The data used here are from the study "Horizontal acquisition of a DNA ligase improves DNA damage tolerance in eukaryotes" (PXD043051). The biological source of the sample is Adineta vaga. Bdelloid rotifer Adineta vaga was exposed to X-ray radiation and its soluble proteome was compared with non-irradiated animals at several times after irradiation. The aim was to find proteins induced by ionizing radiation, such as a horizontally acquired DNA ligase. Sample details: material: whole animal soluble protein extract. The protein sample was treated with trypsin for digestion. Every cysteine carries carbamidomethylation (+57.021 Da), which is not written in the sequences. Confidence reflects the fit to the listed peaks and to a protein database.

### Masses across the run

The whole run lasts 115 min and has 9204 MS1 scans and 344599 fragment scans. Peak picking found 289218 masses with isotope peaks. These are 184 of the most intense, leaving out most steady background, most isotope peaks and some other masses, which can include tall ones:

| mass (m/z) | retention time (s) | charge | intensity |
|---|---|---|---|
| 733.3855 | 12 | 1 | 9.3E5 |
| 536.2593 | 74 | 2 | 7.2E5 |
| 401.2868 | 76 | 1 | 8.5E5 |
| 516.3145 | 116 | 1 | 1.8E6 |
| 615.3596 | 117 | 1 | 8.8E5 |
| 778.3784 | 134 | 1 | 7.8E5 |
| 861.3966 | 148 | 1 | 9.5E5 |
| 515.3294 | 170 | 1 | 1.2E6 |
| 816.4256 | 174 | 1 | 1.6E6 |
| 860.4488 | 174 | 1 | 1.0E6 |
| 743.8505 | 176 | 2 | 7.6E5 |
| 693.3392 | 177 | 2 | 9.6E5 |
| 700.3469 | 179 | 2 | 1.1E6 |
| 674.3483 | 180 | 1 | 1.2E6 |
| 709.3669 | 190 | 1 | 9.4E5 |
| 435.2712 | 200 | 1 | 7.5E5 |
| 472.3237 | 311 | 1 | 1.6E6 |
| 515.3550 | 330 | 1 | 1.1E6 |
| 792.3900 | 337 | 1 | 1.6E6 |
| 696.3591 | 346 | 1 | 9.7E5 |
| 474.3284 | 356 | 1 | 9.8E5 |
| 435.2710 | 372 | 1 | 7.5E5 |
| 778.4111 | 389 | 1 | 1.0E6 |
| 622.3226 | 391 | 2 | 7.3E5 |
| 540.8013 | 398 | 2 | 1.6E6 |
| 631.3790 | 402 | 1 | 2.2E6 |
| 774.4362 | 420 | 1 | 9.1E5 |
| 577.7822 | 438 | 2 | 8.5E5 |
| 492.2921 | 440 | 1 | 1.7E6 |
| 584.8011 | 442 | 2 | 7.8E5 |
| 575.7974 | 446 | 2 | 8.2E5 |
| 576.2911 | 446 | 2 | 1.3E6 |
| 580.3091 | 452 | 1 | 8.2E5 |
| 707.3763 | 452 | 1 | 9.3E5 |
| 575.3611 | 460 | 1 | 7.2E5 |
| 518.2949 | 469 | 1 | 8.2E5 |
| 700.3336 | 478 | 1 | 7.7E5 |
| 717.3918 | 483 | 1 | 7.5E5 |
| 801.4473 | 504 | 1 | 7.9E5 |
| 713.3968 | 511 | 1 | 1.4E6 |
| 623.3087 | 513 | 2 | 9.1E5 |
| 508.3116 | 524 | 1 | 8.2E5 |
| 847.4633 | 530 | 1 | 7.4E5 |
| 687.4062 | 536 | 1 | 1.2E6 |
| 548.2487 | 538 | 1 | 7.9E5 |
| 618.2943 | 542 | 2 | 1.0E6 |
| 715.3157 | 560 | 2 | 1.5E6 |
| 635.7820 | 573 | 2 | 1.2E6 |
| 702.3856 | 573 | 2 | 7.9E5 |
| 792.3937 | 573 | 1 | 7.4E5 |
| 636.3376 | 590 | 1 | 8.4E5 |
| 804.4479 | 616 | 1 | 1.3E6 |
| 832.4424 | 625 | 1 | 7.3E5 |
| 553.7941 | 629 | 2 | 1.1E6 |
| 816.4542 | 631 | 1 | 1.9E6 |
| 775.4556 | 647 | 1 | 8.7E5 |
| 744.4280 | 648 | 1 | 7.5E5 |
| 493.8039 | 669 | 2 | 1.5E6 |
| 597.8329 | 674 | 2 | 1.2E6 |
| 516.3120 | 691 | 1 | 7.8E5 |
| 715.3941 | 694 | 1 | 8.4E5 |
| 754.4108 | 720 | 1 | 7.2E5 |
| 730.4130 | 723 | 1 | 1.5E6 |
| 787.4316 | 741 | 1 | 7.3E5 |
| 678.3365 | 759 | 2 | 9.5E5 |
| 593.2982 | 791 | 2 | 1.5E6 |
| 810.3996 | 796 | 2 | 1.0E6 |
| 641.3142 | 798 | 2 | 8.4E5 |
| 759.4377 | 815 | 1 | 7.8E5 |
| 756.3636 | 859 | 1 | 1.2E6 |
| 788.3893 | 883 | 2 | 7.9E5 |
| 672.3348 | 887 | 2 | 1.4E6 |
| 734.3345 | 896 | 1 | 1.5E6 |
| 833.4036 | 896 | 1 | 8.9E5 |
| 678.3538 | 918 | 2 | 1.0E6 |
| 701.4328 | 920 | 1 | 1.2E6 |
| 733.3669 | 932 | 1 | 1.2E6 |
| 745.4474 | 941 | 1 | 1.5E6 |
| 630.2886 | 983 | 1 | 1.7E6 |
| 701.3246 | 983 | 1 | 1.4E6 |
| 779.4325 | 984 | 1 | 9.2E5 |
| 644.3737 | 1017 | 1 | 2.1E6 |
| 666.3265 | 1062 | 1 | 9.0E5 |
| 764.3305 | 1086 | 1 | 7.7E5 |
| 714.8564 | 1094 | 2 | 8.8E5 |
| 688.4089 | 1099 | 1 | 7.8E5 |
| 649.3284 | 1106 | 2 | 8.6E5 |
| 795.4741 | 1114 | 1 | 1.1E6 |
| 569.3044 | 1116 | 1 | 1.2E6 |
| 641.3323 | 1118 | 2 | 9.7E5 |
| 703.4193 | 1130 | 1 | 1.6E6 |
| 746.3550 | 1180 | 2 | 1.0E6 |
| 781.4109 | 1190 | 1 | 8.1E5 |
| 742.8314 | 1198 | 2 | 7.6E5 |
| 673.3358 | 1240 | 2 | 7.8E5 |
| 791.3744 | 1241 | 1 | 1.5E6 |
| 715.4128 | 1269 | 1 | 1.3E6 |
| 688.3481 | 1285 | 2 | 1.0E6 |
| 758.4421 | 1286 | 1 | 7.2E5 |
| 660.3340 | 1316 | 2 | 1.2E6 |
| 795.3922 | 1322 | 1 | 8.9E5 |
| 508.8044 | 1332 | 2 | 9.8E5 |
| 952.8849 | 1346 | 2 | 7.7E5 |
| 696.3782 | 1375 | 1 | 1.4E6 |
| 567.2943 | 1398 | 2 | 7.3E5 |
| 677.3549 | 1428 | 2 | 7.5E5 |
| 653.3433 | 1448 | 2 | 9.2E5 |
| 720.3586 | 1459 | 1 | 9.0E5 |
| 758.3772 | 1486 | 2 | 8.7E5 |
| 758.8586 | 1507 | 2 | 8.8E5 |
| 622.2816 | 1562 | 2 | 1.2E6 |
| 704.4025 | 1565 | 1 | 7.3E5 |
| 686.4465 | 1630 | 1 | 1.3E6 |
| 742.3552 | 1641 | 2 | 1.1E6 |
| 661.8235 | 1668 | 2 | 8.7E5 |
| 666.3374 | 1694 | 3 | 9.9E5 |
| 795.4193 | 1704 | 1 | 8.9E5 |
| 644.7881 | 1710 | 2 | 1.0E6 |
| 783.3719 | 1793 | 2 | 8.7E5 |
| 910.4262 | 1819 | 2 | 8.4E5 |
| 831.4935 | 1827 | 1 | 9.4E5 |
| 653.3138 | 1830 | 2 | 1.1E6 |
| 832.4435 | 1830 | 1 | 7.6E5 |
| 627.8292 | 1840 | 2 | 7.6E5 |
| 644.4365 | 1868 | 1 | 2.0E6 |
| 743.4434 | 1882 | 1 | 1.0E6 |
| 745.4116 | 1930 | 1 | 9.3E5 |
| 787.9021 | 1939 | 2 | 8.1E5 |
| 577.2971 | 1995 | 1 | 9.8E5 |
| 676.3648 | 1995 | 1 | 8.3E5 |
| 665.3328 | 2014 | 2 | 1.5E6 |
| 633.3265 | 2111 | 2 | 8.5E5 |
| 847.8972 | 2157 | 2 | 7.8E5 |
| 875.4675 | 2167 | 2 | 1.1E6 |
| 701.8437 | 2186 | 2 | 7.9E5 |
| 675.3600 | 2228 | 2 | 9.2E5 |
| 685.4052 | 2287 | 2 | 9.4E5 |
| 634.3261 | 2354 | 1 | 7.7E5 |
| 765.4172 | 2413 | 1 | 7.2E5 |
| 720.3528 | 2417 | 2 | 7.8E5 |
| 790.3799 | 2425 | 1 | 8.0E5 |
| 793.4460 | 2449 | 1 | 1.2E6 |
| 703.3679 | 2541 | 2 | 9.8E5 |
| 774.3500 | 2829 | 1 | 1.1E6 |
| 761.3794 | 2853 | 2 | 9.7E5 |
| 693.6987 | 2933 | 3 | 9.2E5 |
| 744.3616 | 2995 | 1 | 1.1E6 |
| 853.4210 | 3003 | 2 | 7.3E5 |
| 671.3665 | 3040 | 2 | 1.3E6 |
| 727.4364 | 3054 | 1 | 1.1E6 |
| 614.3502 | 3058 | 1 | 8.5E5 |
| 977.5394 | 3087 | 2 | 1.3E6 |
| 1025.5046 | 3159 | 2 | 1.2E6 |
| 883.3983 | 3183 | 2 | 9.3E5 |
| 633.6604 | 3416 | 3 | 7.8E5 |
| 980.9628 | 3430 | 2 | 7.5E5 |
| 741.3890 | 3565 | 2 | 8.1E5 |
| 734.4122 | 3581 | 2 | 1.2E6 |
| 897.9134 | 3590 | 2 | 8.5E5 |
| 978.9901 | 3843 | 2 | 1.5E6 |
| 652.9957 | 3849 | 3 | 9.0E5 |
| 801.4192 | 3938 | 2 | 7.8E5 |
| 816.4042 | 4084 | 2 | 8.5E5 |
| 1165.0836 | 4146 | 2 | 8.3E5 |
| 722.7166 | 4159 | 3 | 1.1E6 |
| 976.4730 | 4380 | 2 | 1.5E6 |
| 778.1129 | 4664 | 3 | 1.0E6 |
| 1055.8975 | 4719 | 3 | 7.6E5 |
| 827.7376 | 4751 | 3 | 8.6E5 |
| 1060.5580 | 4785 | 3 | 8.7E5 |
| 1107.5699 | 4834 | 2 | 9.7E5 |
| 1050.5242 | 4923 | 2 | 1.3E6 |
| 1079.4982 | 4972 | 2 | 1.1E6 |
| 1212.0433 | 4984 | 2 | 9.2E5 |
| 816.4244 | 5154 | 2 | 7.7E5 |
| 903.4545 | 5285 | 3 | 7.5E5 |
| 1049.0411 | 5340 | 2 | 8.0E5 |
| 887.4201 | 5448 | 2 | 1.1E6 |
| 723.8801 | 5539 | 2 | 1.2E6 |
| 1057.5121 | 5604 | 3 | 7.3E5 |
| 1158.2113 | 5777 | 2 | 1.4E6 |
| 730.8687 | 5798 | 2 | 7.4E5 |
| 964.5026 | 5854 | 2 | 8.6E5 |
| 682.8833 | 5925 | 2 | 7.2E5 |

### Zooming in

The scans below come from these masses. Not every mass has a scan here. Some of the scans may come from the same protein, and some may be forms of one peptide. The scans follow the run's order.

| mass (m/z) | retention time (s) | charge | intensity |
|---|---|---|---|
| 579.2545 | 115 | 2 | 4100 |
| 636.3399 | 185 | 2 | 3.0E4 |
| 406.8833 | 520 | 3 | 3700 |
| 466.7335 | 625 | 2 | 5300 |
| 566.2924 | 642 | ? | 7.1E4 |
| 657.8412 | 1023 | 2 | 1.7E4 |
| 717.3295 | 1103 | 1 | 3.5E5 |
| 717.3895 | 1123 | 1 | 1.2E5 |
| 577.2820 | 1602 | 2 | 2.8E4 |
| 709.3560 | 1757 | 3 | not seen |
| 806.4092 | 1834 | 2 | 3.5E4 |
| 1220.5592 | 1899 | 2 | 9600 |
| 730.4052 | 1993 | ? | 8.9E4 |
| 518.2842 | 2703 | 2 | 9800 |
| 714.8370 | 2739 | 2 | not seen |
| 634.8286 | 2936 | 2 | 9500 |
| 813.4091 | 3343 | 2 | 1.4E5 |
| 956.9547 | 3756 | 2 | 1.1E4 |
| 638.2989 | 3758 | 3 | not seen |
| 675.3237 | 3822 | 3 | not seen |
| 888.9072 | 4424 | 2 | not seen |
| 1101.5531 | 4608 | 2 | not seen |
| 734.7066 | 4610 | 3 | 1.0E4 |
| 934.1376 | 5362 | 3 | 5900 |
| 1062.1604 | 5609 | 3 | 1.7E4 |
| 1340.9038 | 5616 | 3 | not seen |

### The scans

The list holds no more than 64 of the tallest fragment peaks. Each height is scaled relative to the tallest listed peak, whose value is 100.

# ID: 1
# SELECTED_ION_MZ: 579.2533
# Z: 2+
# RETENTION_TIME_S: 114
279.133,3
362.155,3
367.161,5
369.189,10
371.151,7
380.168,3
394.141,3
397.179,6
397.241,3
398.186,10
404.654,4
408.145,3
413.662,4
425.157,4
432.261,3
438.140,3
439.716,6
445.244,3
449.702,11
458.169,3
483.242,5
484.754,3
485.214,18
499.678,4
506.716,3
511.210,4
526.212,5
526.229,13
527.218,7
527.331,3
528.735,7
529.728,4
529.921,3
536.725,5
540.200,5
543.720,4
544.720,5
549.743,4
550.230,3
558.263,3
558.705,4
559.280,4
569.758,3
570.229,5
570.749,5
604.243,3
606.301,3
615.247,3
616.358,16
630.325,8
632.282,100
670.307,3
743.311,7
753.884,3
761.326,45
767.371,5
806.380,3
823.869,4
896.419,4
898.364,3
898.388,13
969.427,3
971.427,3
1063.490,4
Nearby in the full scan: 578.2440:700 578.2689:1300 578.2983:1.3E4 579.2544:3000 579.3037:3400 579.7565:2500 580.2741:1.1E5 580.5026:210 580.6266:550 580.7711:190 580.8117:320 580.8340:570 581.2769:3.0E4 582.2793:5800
Peak labels: y5 at 632.282, y6 at 761.326, y8^2 at 485.214, y7 at 898.388, b5 at 526.229, y7^2 at 449.702, a4 at 369.189, y6-H2O at 743.311, y9^2 at 528.735, b4 at 397.179, p-NH3^2 at 570.749, y8 at 969.427, y5-NH3 at 615.247
Assignment: TSAHEPECAR [confident, 99%]
From: RRM domain-containing protein (EDS130_LOCUS21970, A0A814S0F6, Adineta ricciae)

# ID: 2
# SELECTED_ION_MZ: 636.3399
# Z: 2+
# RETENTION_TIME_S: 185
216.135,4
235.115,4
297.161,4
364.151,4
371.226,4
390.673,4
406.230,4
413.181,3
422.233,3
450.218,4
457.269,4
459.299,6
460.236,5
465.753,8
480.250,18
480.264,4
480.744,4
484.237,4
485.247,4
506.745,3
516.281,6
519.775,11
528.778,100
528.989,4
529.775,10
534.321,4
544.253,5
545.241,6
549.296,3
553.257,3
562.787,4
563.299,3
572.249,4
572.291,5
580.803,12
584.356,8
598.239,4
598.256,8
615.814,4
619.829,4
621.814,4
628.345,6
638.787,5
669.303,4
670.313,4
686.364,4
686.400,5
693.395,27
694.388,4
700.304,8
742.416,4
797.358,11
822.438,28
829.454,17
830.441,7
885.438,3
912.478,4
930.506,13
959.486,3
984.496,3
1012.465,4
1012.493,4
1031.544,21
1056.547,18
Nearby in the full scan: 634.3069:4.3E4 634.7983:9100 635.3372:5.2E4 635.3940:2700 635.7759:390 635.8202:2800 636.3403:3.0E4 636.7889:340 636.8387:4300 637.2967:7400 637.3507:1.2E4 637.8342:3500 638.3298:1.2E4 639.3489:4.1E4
Peak labels: no ion series assigned
Assignment: unknown

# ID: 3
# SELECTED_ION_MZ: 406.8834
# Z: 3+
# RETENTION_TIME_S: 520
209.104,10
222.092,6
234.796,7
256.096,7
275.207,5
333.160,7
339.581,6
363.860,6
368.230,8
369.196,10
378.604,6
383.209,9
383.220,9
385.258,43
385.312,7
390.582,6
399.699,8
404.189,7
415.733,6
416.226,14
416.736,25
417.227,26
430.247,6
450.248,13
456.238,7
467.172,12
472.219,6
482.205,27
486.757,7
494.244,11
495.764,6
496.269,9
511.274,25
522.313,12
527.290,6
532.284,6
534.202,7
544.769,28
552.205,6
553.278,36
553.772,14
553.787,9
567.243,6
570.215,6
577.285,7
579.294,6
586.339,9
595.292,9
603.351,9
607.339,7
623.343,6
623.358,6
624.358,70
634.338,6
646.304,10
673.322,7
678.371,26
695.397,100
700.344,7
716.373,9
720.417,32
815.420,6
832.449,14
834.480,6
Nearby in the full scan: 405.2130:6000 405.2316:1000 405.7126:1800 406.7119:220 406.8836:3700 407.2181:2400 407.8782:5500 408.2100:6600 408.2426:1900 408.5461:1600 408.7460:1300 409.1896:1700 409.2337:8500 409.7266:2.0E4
Peak labels: no ion series assigned
Assignment: unknown

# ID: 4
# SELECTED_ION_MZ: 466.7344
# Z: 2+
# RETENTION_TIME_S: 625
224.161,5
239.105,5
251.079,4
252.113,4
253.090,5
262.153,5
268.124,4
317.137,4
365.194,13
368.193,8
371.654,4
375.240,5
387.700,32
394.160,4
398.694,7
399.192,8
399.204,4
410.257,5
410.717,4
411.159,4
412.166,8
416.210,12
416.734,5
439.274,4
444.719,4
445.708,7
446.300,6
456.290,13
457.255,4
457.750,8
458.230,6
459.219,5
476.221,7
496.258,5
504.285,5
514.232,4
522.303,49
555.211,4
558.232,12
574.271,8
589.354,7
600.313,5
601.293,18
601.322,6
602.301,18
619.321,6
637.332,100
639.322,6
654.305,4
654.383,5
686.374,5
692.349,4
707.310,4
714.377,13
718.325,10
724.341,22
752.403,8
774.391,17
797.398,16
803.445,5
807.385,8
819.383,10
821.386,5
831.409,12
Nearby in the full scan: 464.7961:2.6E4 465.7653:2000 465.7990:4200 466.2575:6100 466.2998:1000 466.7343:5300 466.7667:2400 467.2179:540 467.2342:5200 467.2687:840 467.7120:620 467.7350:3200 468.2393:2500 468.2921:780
Peak labels: y5 at 637.332, y4 at 522.303, y6^2 at 387.700, y6 at 774.391, y7^2 at 416.210, b5 at 558.232, y7 at 831.409, y5-H2O at 619.321, y3 at 375.240, y2 at 262.153, b4 at 411.159
Assignment: TGHDFISR [confident, 99%]
From: Tyrosine--tRNA ligase (XAT740_LOCUS13958, A0A814I0Q2, Adineta ricciae)

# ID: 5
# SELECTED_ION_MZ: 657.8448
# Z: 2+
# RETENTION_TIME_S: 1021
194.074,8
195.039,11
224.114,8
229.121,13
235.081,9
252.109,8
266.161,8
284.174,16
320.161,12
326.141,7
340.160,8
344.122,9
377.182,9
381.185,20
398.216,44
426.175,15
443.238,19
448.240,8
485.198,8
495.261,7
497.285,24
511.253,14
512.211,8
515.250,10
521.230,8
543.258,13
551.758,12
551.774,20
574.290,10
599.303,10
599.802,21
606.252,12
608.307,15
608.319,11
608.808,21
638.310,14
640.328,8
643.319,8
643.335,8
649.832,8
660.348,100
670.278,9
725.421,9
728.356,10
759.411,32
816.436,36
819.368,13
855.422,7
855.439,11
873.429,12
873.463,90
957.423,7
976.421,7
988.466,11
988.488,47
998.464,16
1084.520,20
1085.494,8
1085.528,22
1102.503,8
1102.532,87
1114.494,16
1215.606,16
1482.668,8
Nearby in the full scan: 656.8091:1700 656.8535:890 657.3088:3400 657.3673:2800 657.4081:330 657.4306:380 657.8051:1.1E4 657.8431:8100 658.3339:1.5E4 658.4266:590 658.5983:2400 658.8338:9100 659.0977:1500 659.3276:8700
Peak labels: y5 at 660.348, y8 at 873.463, y10 at 1102.532, y9 at 988.488, y3 at 398.216, y7 at 816.436, y6 at 759.411, y4 at 497.285, y10-H2O+i at 1085.528, y11^2+i at 608.808, y11-NH3^2 at 599.802, y10^2 at 551.774, y10-H2O at 1084.520, y3-NH3 at 381.185, y11 at 1215.606, y2 at 284.174, y11^2 at 608.307, b7-NH3 at 638.310, y10-NH3^2 at 543.258, GVY internal at 320.161, y11-H2O^2 at 599.303, NDGG internal at 344.122, YVN internal at 377.182, NH internal at 252.109, NH-CO internal at 224.114, y10-NH3 at 1085.494, y5-NH3 at 643.319, y2-H2O at 266.161
Assignment: VINDGGVYVNHK [confident, 99%]
From: Tyrosine--tRNA ligase (XAT740_LOCUS13958, A0A814I0Q2, Adineta ricciae)

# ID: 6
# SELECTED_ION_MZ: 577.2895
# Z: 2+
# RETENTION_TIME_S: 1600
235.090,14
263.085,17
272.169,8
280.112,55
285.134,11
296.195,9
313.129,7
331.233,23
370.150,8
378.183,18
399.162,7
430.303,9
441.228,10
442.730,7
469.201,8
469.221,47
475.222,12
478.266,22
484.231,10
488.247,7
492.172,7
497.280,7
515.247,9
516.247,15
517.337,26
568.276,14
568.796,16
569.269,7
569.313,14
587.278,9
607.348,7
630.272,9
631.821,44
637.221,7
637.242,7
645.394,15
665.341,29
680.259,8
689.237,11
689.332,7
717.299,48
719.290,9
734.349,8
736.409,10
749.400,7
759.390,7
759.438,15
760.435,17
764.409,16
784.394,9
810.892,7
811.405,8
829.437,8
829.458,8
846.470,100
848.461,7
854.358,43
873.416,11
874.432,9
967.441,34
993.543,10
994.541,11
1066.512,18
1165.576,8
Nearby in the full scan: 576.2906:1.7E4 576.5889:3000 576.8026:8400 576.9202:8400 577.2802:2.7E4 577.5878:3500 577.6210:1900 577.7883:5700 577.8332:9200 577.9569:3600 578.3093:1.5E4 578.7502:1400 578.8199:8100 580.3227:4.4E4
Peak labels: y8 at 846.470, a2 at 280.112, y5 at 517.337, y3 at 331.233, y7 at 759.438, y6 at 645.394, y9+i at 994.541, y9 at 993.543, y4 at 430.303, y8-NH3 at 829.437, b5 at 637.242
Assignment: CFSNQSVALK [confident, 99%]
From: Tyrosine--tRNA ligase (XAT740_LOCUS13958, A0A814I0Q2, Adineta ricciae)

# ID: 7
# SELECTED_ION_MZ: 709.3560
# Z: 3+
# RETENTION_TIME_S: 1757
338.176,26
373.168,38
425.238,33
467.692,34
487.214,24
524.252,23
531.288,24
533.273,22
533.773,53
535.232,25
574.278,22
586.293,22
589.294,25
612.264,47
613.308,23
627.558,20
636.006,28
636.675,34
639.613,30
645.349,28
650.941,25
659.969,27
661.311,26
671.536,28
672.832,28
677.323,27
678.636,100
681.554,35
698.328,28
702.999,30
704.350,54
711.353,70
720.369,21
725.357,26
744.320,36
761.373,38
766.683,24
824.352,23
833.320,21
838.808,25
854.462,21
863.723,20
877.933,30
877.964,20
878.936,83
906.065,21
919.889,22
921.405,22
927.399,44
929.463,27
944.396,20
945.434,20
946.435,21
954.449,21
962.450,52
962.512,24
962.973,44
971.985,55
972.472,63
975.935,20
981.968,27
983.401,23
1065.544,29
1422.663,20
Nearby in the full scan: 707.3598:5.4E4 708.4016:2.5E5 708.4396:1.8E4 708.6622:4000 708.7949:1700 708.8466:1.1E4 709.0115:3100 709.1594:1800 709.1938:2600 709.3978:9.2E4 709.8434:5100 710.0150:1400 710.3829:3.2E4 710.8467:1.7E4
Peak labels: y8 at 962.450, y6 at 761.373, b9 at 1065.544, b13-NH3^2 at 725.357, y4 at 531.288, b9^2 at 533.273, y8-NH3+i at 946.435, y8-NH3 at 945.434
Assignment: KQHLTNDDIVSNTENIER [tentative, 60%]
From: Tyrosine--tRNA ligase (XAT740_LOCUS13958, A0A814I0Q2, Adineta ricciae), if the peptide is right

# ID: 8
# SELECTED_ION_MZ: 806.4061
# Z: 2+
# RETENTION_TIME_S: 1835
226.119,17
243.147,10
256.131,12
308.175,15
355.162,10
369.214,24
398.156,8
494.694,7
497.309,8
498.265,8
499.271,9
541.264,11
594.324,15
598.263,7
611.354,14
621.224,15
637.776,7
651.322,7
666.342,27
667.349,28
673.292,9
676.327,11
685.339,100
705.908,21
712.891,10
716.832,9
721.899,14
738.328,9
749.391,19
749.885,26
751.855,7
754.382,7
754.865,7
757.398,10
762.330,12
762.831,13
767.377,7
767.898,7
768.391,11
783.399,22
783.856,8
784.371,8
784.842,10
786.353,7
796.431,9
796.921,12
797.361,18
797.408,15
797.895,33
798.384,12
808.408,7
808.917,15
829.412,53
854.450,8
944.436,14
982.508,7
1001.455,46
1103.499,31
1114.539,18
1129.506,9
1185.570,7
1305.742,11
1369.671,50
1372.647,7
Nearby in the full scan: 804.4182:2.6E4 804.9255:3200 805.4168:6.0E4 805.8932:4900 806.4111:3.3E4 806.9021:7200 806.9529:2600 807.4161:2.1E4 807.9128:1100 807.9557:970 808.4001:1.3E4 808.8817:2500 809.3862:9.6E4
Peak labels: y13^2 at 685.339, y7 at 829.412, y13 at 1369.671, y9 at 1001.455, p-NH3^2 at 797.895, y6 at 666.342, PSAI internal at 369.214, b8 at 783.399, y14^2 at 749.391, y10 at 1114.539, b2-NH3 at 226.119, p-H2O^2 at 797.408, b6-NH3 at 594.324, b6 at 611.354, y8 at 944.436, PSA internal at 256.131, y13-H2O^2 at 676.327, PSAIGD internal at 541.264, b2 at 243.147, b5 at 498.265, y11 at 1185.570
Assignment: NKPSAIGDYPSSTFK [confident, 99%]
From: RRM domain-containing protein (EDS130_LOCUS21970, A0A814S0F6, Adineta ricciae)

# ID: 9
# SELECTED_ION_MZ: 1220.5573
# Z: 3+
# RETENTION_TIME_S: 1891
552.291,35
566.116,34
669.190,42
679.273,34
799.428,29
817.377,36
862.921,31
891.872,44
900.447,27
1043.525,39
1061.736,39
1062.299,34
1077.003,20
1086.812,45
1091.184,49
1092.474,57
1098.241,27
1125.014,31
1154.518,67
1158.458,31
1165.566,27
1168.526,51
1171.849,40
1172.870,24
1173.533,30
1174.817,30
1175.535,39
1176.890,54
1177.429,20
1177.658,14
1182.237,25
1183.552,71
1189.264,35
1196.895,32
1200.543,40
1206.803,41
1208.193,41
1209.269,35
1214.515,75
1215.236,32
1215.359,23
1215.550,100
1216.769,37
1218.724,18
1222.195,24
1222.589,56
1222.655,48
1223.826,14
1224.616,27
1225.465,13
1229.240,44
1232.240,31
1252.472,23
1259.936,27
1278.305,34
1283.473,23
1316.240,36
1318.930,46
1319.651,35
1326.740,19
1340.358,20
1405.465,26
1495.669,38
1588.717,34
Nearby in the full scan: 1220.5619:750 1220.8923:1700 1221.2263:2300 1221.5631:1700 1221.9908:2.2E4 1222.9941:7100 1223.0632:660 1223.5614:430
Peak labels: no ion series assigned
Assignment: no reliable match

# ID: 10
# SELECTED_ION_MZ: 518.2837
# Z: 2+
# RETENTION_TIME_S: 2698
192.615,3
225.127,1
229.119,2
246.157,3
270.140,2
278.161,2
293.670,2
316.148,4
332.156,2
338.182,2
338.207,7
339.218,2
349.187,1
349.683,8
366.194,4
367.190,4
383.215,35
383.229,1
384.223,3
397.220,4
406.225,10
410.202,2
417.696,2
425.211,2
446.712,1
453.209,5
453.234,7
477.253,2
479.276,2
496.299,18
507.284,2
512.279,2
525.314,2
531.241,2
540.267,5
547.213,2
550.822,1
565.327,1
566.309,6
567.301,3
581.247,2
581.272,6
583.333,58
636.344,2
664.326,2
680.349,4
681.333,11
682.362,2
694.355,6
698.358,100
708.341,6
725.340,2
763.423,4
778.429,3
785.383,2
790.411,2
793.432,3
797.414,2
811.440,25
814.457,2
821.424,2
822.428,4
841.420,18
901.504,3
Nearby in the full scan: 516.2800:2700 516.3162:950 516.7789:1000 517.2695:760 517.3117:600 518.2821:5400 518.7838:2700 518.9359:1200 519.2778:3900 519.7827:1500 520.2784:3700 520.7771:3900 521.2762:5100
Peak labels: y6 at 698.358, y5 at 583.333, y3 at 383.215, y7 at 811.440, y4 at 496.299, y6-NH3 at 681.333, y7^2 at 406.225, y6^2 at 349.683, b4 at 453.234, b3 at 338.207, y5-NH3 at 566.309, b5 at 540.267, IDS internal at 316.148, y7-H2O^2 at 397.220, y6-H2O at 680.349, y7-H2O at 793.432, y4-NH3 at 479.276, ID internal at 229.119
Assignment: [-17.0265]-QIIDSLAHR [tentative, 60%]

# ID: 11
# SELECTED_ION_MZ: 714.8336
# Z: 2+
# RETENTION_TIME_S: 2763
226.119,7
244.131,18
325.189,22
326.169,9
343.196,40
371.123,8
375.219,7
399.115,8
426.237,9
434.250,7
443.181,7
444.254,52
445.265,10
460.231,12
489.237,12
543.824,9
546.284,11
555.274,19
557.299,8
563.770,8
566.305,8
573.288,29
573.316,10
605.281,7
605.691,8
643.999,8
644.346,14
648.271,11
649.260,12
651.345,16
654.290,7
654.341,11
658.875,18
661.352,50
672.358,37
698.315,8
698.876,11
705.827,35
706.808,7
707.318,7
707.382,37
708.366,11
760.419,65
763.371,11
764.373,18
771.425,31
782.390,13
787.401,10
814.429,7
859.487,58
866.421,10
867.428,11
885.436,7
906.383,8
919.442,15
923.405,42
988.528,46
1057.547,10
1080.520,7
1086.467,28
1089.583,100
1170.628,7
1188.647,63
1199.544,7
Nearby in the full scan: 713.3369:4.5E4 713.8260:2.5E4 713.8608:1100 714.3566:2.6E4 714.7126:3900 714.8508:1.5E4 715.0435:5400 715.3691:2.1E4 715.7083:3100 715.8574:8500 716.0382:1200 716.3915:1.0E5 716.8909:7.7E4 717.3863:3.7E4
Peak labels: y4 at 444.254, y8 at 923.405, b3 at 343.196, p-H2O^2 at 705.827, y9 at 1086.467, b3-H2O at 325.189, b5-NH3 at 649.260, b4-NH3 at 489.237, y7 at 763.371, b5-H2O at 648.271, b3-NH3 at 326.169, y8-NH3 at 906.383, y10 at 1199.544
Assignment: QTIYCGFDPTAR [fairly confident, 90%]
From: Tyrosine--tRNA ligase (XAT740_LOCUS13958, A0A814I0Q2, Adineta ricciae)

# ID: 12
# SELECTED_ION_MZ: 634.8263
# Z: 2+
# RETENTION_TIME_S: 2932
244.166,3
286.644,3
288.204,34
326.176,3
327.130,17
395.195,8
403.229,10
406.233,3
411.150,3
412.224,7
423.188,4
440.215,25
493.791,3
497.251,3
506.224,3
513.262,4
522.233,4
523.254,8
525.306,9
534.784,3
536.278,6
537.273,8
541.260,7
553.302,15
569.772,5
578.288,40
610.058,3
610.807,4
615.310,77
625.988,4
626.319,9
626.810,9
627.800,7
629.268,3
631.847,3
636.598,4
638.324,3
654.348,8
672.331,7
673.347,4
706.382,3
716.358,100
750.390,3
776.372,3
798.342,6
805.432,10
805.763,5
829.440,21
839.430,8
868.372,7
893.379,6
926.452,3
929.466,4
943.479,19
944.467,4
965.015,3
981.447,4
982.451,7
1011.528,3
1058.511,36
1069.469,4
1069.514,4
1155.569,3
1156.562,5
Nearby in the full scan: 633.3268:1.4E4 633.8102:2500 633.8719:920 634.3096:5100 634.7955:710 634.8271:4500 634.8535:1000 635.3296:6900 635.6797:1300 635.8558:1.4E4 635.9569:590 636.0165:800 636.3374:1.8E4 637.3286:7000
Peak labels: y6 at 716.358, y5 at 615.310, y10^2 at 578.288, y9 at 1058.511, y2 at 288.204, b4 at 440.215, y7 at 829.440, y8 at 943.479, PDN internal at 327.130, b5 at 553.302, y3 at 403.229, p-NH3^2 at 626.319, a5 at 525.306, b6 at 654.348, PDNIT internal at 541.260, b5-NH3 at 536.278, y10-NH3^2 at 569.772, b4-NH3 at 423.188, b9 at 981.447, y8-NH3 at 926.452, b3 at 326.176, y10 at 1155.569
Assignment: LPDNITPDDLR [confident, 99%]
From: RRM domain-containing protein (EDS130_LOCUS21970, A0A814S0F6, Adineta ricciae)

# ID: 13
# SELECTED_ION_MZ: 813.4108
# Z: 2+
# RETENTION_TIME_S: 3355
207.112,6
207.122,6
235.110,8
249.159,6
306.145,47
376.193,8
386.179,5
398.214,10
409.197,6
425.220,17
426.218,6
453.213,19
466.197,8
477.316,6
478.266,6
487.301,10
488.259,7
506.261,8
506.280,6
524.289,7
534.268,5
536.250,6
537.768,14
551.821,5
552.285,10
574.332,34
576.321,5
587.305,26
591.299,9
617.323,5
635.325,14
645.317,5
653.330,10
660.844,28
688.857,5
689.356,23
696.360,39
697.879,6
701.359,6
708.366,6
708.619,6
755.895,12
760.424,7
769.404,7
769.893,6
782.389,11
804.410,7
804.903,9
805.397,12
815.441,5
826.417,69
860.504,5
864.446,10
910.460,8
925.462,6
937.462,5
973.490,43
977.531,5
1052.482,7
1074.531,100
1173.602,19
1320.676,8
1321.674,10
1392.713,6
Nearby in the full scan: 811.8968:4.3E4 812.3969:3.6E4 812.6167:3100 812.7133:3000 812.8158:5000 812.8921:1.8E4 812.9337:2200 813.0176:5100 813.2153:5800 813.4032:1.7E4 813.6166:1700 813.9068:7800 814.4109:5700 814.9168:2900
Peak labels: y9 at 1074.531, y7 at 826.417, b3 at 306.145, y8 at 973.490, y12^2 at 696.360, y5 at 574.332, y11^2 at 660.844, y10^2 at 587.305, y6 at 689.356, y10 at 1173.602, b4 at 453.213, a4 at 425.220, b6-H2O at 635.325, y9^2 at 537.768, p-NH3^2+i at 805.397, b7-H2O at 782.389, b5 at 552.285, y11+i at 1321.674, b6 at 653.330, y4 at 487.301, p-NH3^2 at 804.903, y11 at 1320.676, b2 at 235.110, a5 at 524.289, p-H2O^2 at 804.410, b9 at 1052.482, y13^2 at 769.893, a2 at 207.112, b5-H2O at 534.268, b8 at 937.462
Assignment: SFAFVTFHDSNVVR [confident, 99%]
From: RRM domain-containing protein (EDS130_LOCUS21970, A0A814S0F6, Adineta ricciae)

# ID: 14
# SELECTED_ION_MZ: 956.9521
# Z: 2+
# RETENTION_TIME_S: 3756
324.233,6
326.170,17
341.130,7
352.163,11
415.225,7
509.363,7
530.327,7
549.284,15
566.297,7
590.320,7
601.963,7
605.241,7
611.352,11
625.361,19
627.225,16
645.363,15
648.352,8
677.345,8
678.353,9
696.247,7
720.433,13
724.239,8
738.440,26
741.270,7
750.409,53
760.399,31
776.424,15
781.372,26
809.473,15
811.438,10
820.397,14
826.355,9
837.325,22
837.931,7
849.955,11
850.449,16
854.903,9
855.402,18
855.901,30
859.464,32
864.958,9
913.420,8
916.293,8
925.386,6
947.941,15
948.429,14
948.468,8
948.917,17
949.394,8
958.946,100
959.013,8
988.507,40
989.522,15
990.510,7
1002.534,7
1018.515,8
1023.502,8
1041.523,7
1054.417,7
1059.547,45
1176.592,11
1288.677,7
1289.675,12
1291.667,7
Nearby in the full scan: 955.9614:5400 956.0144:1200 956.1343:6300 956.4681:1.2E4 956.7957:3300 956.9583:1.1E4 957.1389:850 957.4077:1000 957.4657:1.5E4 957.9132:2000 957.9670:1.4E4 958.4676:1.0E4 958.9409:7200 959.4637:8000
Peak labels: y9 at 1059.547, y8 at 988.507, y7 at 859.464, y6 at 760.399, y13^2 at 781.372, b7-NH3 at 837.325, b5 at 627.225, y5 at 645.363, p-H2O^2 at 947.941, p-NH3^2 at 948.429, b3 at 352.163, y14^2 at 854.903, b6-NH3 at 724.239, b9 at 1054.417, b6 at 741.270, y9-H2O at 1041.523, b8 at 925.386
Assignment: GFFCDNLAEVDDNLRK [confident, 99%]
From: a variant or close relative of Tyrosine--tRNA ligase (XAT740_LOCUS13958, A0A814I0Q2, Adineta ricciae)
Probably mixed in: SVIDPILASNENVSSQIK (2+), giving b7 at 738.440, b8 at 809.473, y9 at 1018.515, y11 at 1176.592, y12 at 1289.675

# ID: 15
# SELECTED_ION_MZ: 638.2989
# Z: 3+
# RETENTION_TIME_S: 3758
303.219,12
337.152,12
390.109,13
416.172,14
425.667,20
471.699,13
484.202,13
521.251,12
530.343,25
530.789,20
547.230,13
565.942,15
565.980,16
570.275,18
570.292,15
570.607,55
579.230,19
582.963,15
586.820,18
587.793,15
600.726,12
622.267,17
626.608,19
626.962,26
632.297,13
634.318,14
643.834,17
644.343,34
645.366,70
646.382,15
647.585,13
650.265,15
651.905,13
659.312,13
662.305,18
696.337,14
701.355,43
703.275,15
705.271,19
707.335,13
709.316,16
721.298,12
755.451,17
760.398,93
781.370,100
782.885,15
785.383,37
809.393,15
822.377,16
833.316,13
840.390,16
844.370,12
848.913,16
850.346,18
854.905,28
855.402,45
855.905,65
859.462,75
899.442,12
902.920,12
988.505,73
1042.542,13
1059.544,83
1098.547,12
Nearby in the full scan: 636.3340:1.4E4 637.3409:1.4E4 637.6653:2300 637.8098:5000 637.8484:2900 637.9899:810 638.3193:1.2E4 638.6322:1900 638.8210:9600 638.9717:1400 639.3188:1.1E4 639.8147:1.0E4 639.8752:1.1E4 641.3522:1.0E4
Same neutral mass as scan 14, in a different charge state and at about the same time. Shared peaks include that scan's y5, y6, y7, y8, y9, y13^2 and y14^2.
Peak labels: y13^2 at 781.370, y6 at 760.398, y9 at 1059.544, y7 at 859.462, y8 at 988.505, y5 at 645.366, y14^2+2i at 855.905, y14^2+i at 855.402, y12^2 at 701.355, y14^2 at 854.905, y4 at 530.343, y14^3 at 570.275, y10^2 at 586.820, y11^2 at 643.834, CDN internal at 390.109, p-H2O^3 at 632.297, y2 at 303.219, y13^3 at 521.251
Assignment: GFFCDNLAEVDDNLRK [confident, 99%]
From: a variant or close relative of Tyrosine--tRNA ligase (XAT740_LOCUS13958, A0A814I0Q2, Adineta ricciae)

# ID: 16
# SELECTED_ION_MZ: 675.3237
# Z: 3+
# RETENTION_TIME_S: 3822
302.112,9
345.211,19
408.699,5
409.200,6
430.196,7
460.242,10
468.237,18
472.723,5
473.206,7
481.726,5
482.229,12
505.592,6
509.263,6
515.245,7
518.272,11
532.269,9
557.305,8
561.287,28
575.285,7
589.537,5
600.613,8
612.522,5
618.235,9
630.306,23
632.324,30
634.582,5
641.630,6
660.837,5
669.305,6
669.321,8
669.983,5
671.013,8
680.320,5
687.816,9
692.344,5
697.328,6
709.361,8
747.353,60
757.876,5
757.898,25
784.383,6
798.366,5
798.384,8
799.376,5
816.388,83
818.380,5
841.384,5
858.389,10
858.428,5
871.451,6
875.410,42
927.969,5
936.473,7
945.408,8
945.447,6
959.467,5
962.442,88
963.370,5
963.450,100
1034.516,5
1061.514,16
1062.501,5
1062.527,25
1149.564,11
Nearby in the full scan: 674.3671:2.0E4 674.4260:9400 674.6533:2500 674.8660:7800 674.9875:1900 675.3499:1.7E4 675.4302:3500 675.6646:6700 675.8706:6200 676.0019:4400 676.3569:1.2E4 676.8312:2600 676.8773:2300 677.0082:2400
Peak labels: b8 at 963.450, y8 at 962.442, y7 at 875.410, y9 at 1061.514, y7-NH3 at 858.389, p-H2O^3 at 669.321, b8-H2O at 945.408, y8-NH3^2 at 473.206, y8-H2O^2 at 472.723, b9 at 1062.501, y8^2 at 481.726
Assignment: QYLTNDDIVSNTENIER [tentative, 60%]
From: a variant or close relative of Tyrosine--tRNA ligase (XAT740_LOCUS13958, A0A814I0Q2, Adineta ricciae), if the peptide is right

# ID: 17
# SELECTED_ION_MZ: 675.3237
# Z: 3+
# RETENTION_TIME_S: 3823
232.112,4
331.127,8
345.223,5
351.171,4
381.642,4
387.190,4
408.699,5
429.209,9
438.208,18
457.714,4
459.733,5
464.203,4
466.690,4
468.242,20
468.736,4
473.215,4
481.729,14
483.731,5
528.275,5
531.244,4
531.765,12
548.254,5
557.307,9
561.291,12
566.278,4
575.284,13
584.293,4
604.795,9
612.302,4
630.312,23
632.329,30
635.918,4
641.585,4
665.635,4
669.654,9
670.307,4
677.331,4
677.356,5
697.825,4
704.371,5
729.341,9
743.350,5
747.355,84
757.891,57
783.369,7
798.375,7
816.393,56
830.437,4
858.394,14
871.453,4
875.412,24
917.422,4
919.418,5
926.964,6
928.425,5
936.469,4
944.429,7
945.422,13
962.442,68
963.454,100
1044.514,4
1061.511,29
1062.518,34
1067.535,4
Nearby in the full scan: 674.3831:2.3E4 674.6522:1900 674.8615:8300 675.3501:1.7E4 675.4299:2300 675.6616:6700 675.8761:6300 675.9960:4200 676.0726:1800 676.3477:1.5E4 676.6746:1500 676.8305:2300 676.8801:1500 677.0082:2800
Peak labels: b8 at 963.454, y8 at 962.442, b9 at 1062.518, y9 at 1061.511, y7 at 875.412, y7^2 at 438.208, y7-NH3 at 858.394, y8^2 at 481.729, b8-H2O at 945.422, y7-H2O^2 at 429.209, p-NH3^3 at 669.654, y8-H2O at 944.429, y6-H2O at 743.350, b9-H2O at 1044.514, y8-NH3^2 at 473.215
Assignment: QYLTNDDIVSNTENIER [tentative, 55%]
From: a variant or close relative of Tyrosine--tRNA ligase (XAT740_LOCUS13958, A0A814I0Q2, Adineta ricciae), if the peptide is right

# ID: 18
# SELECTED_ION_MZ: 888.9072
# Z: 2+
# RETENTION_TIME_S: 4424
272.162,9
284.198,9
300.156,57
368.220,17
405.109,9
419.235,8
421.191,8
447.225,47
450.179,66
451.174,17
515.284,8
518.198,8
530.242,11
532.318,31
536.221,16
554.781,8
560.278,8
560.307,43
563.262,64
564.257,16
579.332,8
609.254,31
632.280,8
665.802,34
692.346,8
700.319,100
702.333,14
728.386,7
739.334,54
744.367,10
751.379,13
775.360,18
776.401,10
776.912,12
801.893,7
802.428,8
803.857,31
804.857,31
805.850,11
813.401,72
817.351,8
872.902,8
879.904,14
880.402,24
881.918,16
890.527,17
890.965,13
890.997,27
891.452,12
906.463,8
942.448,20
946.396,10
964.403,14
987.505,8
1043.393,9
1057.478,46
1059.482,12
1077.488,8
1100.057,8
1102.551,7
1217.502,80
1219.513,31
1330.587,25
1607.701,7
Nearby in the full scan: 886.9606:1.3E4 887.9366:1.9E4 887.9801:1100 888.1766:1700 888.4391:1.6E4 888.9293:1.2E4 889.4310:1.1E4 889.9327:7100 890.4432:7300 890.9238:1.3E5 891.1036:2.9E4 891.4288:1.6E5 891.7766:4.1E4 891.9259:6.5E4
Peak labels: y5 at 700.319, y9 at 1217.502, y6 at 813.401, y3 at 450.179, y4 at 563.262, b3 at 300.156, y11^2 at 739.334, b4 at 447.225, y8 at 1057.478, b5 at 560.307, y10^2 at 665.802, y9^2 at 609.254, y12^2 at 803.857, y10 at 1330.587, p-NH3^2 at 880.402, y7 at 942.448, FLCD internal at 536.221, b6-H2O at 702.333, p-H2O^2 at 879.904, b8 at 964.403, b9-H2O at 1059.482, b8-H2O at 946.396, a3 at 272.162, CDE internal at 405.109, b7-H2O at 817.351, b9 at 1077.488, FLC internal at 421.191
Assignment: GLEFLCDELHICDR [fairly confident, 90%] / GLEFLCDELHLCDR [doubtful, 10%]
The I/L forms fit the peaks equally well.
From: Dynamin-type G domain-containing protein (EDS130_LOCUS11495, A0A814BW14, Adineta ricciae)

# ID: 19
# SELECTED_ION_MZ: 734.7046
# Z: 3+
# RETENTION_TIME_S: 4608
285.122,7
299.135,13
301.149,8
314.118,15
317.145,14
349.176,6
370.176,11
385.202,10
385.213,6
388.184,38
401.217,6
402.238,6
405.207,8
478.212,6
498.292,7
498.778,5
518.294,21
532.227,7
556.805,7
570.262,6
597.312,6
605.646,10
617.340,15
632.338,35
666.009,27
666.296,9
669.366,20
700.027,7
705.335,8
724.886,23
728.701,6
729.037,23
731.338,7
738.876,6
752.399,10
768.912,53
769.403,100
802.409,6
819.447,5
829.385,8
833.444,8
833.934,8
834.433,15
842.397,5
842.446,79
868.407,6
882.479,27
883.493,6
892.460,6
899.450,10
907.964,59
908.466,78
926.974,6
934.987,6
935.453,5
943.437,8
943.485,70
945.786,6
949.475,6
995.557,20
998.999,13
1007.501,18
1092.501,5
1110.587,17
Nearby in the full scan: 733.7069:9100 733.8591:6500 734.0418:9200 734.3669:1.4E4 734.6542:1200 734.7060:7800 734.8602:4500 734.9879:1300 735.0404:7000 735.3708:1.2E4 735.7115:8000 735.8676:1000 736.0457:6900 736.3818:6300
Peak labels: y6 at 769.403, y14^2 at 842.446, y15^2+i at 908.466, y16^2 at 943.485, y15^2 at 907.964, y13^2 at 768.912, b4 at 388.184, y5 at 632.338, y7 at 882.479, y12-NH3^2 at 724.886, p-NH3^3 at 729.037, y4 at 518.294, y8 at 995.557, y11^2 at 669.366, y17^2 at 1007.501, y9 at 1110.587, y14-NH3^2+i at 834.433, b3 at 317.145, b3-H2O at 299.135, y17-NH3^2 at 998.999, b4-H2O at 370.176, y6^2 at 385.202, b16^2 at 899.450, b6 at 666.296, y14-H2O^2 at 833.444, y14-NH3^2 at 833.934, y3 at 405.207, y8^2 at 498.292, y16-NH3^2 at 934.987, QAMF internal at 478.212, p-H2O^3 at 728.701, b10 at 1092.501
Assignment: STQAMFAQNIDLLHNLT[+27.9949]EK [fairly confident, 85%]
From: Tyrosine--tRNA ligase (XAT740_LOCUS13958, A0A814I0Q2, Adineta ricciae)

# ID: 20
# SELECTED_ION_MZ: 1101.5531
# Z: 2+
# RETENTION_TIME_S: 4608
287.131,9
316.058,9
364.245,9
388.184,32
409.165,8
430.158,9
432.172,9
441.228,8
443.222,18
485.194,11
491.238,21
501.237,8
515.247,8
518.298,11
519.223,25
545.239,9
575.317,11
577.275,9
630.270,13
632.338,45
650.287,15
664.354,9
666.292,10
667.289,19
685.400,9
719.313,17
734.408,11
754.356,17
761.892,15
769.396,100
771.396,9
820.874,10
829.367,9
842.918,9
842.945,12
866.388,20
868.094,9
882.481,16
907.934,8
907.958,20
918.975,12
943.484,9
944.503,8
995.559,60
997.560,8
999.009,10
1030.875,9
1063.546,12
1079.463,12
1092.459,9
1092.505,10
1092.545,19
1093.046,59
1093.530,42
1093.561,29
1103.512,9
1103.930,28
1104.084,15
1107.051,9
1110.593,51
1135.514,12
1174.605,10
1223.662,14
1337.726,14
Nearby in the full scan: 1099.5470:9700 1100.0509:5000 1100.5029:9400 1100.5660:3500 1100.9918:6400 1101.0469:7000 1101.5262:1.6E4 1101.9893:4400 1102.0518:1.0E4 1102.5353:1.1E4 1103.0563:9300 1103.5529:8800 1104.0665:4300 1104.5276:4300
The same neutral mass as scan 19, at another charge and at about the same time. Recurring here: that scan's b10, y5, y6, y7, y8, y9, y15^2 and y16^2.
Peak labels: y6 at 769.396, y8 at 995.559, p-NH3^2 at 1093.046, y9 at 1110.593, y5 at 632.338, b4 at 388.184, y9-NH3 at 1093.561, b5 at 519.223, y15^2 at 907.958, p-H2O^2 at 1092.545, b7-H2O at 719.313, y7 at 882.481, y11 at 1337.726, y10 at 1223.662, y17-NH3^2 at 999.009, b10 at 1092.505, b6 at 666.292, y16^2 at 943.484, b15^2 at 842.918
Assignment: STQAMFAQNIDLLHNLT[+27.9949]EK [fairly confident, 85%]
From: Tyrosine--tRNA ligase (XAT740_LOCUS13958, A0A814I0Q2, Adineta ricciae)

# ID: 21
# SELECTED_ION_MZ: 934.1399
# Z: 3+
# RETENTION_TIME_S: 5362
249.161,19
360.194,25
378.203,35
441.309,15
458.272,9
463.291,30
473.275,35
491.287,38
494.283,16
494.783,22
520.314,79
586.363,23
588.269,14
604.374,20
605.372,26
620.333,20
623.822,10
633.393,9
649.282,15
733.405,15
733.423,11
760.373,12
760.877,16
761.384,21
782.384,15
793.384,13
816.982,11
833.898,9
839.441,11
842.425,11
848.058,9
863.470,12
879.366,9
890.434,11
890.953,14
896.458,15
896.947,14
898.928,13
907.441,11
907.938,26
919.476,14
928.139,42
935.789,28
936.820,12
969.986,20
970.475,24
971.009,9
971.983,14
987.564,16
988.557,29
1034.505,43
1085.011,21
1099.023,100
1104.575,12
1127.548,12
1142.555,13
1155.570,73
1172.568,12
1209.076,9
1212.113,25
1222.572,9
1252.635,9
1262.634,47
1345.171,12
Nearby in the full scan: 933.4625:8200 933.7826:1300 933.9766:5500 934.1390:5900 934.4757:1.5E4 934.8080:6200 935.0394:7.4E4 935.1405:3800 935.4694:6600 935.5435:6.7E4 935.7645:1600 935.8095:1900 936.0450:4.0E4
Peak labels: y18^2 at 1099.023, y4 at 520.314, y19^2 at 1155.570, y21^2 at 1262.634, y17^2 at 1034.505, p-H2O^3 at 928.139, b4 at 491.287, b4-H2O at 473.275, b3 at 378.203, a4 at 463.291, y20^2 at 1212.113, b3-H2O at 360.194, b5-H2O at 586.363, y13^2+i at 761.384, y16^2 at 969.986, b5 at 604.374, a2 at 249.161, y8 at 987.564, y13^2 at 760.877, y8^2 at 494.283, y15^2 at 896.458, b6 at 733.405, b15-NH3^2 at 898.928, y10-NH3 at 1172.568, b15^2 at 907.441, y5 at 633.393
Assignment: LYTLIEEFDRPFSSDPEQIPLYK [confident, 99%]
From: Dynamin-type G domain-containing protein (EDS130_LOCUS11495, A0A814BW14, Adineta ricciae)

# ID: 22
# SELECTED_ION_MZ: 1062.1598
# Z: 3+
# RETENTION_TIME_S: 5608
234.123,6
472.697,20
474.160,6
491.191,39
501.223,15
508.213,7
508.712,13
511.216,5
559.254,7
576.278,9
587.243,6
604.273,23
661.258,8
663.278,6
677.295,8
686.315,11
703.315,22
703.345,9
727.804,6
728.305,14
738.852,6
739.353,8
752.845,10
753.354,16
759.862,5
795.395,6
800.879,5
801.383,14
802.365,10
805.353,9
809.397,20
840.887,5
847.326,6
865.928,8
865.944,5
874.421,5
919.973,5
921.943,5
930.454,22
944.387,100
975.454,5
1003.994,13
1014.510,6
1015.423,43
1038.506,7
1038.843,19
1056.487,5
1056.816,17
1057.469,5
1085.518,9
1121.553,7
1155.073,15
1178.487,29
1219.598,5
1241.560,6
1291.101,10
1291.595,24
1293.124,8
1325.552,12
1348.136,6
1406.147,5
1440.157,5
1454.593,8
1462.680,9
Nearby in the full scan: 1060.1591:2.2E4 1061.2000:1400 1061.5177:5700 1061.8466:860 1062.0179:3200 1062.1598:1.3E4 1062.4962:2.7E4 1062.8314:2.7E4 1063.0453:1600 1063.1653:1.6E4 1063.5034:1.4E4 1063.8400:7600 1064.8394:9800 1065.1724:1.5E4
Peak labels: y7 at 944.387, y8 at 1015.423, y9 at 1178.487, b12^2 at 703.315, b16^2 at 930.454, y7^2 at 472.697, b14^2 at 809.397, p-NH3^3+i at 1056.816, y4 at 501.223, b17^2 at 1003.994, y10 at 1325.552, b13^2 at 752.845, b18^2 at 1085.518, b15^2 at 865.928, y5 at 661.258, y11 at 1454.593, y8^2 at 508.213, y10^2 at 663.278, y11^2 at 727.804, a2 at 234.123, y6 at 847.326, b16-NH3^2 at 921.943, p-NH3^3 at 1056.487, y13^2 at 840.887, b14-NH3^2 at 800.879, EFYA internal at 511.216
Assignment: NFDEIVNDNTKDVLIEFYAPWCGHCK [tentative, 50%] / NFEEIVNDNSKDVLIEFYAPWCGHCK [tentative, 40%]
More than one peptide fits the precursor and some of the fragments.
From: Protein disulfide-isomerase (OKA104_LOCUS4547, A0A818KYT2, Adineta steineri), if the peptide is right

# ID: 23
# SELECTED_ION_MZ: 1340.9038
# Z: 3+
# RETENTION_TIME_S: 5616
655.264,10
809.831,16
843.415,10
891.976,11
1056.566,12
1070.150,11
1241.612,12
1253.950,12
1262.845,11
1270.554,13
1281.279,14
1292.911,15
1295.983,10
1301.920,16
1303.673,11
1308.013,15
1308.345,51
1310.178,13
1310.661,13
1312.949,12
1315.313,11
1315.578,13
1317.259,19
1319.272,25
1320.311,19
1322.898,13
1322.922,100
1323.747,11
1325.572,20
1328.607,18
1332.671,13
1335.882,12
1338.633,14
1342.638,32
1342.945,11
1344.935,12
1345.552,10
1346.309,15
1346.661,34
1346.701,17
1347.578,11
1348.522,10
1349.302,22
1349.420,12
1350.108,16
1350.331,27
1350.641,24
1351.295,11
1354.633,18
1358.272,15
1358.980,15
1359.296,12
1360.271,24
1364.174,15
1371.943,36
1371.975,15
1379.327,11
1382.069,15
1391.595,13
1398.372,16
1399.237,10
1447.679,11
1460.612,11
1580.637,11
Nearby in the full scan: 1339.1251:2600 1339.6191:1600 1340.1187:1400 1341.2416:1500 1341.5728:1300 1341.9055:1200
Peak labels: no ion series assigned
Assignment: no reliable match

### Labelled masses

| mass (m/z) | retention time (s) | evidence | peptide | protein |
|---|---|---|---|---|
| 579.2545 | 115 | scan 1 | TSAHEPECAR | RRM domain-containing protein (A0A814S0F6) |
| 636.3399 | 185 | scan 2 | unknown | - |
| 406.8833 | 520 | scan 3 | unknown | - |
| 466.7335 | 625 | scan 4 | TGHDFISR | Tyrosine--tRNA ligase (A0A814I0Q2) |
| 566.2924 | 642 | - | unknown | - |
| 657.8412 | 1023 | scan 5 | VINDGGVYVNHK | Tyrosine--tRNA ligase (A0A814I0Q2) |
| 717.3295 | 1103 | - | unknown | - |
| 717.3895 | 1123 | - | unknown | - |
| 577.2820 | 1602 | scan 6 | CFSNQSVALK | Tyrosine--tRNA ligase (A0A814I0Q2) |
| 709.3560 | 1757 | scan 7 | KQHLTNDDIVSNTENIER (uncertain) | Tyrosine--tRNA ligase (A0A814I0Q2), if the peptide is right |
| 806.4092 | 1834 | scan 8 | NKPSAIGDYPSSTFK | RRM domain-containing protein (A0A814S0F6) |
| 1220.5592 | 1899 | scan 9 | unknown | - |
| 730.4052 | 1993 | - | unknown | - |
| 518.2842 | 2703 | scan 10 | [-17.0265]-QIIDSLAHR (uncertain) | - |
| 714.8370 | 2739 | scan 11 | QTIYCGFDPTAR | Tyrosine--tRNA ligase (A0A814I0Q2) |
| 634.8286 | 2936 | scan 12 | LPDNITPDDLR | RRM domain-containing protein (A0A814S0F6) |
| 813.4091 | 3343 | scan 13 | SFAFVTFHDSNVVR | RRM domain-containing protein (A0A814S0F6) |
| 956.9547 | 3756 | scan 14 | GFFCDNLAEVDDNLRK | a variant or close relative of Tyrosine--tRNA ligase (A0A814I0Q2) |
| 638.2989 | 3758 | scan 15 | GFFCDNLAEVDDNLRK | a variant or close relative of Tyrosine--tRNA ligase (A0A814I0Q2) |
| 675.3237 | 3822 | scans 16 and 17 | QYLTNDDIVSNTENIER (uncertain) | a variant or close relative of Tyrosine--tRNA ligase (A0A814I0Q2), if the peptide is right |
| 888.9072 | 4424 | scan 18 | GLEFLCDELHICDR | Dynamin-type G domain-containing protein (A0A814BW14) |
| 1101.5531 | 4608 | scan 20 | STQAMFAQNIDLLHNLT[+27.9949]EK | Tyrosine--tRNA ligase (A0A814I0Q2) |
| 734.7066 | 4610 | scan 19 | STQAMFAQNIDLLHNLT[+27.9949]EK | Tyrosine--tRNA ligase (A0A814I0Q2) |
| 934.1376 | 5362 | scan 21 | LYTLIEEFDRPFSSDPEQIPLYK | Dynamin-type G domain-containing protein (A0A814BW14) |
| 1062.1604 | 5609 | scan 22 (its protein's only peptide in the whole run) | NFDEIVNDNTKDVLIEFYAPWCGHCK (only a guess) | Protein disulfide-isomerase (A0A818KYT2), if the peptide is right (rests on one peptide) |
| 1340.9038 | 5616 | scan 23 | unknown | - |

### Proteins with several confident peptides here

- Scans 1, 8, 12 and 13: 4 peptides of RRM domain-containing protein (EDS130_LOCUS21970, A0A814S0F6, Adineta ricciae). These scans cover residues 209-218, 225-235, 255-268 and 290-304 of its 387 residues.
- Scans 4, 5, 6, 11, 14, 15, 19 and 20: 6 peptides of Tyrosine--tRNA ligase (XAT740_LOCUS13958, A0A814I0Q2, Adineta ricciae) or of its close relatives. Scans 7, 16 and 17 may belong here too.
- Scans 18 and 21: 2 peptides of Dynamin-type G domain-containing protein (EDS130_LOCUS11495, A0A814BW14, Adineta ricciae). These scans cover residues 298-311 and 457-479 of its 768 residues.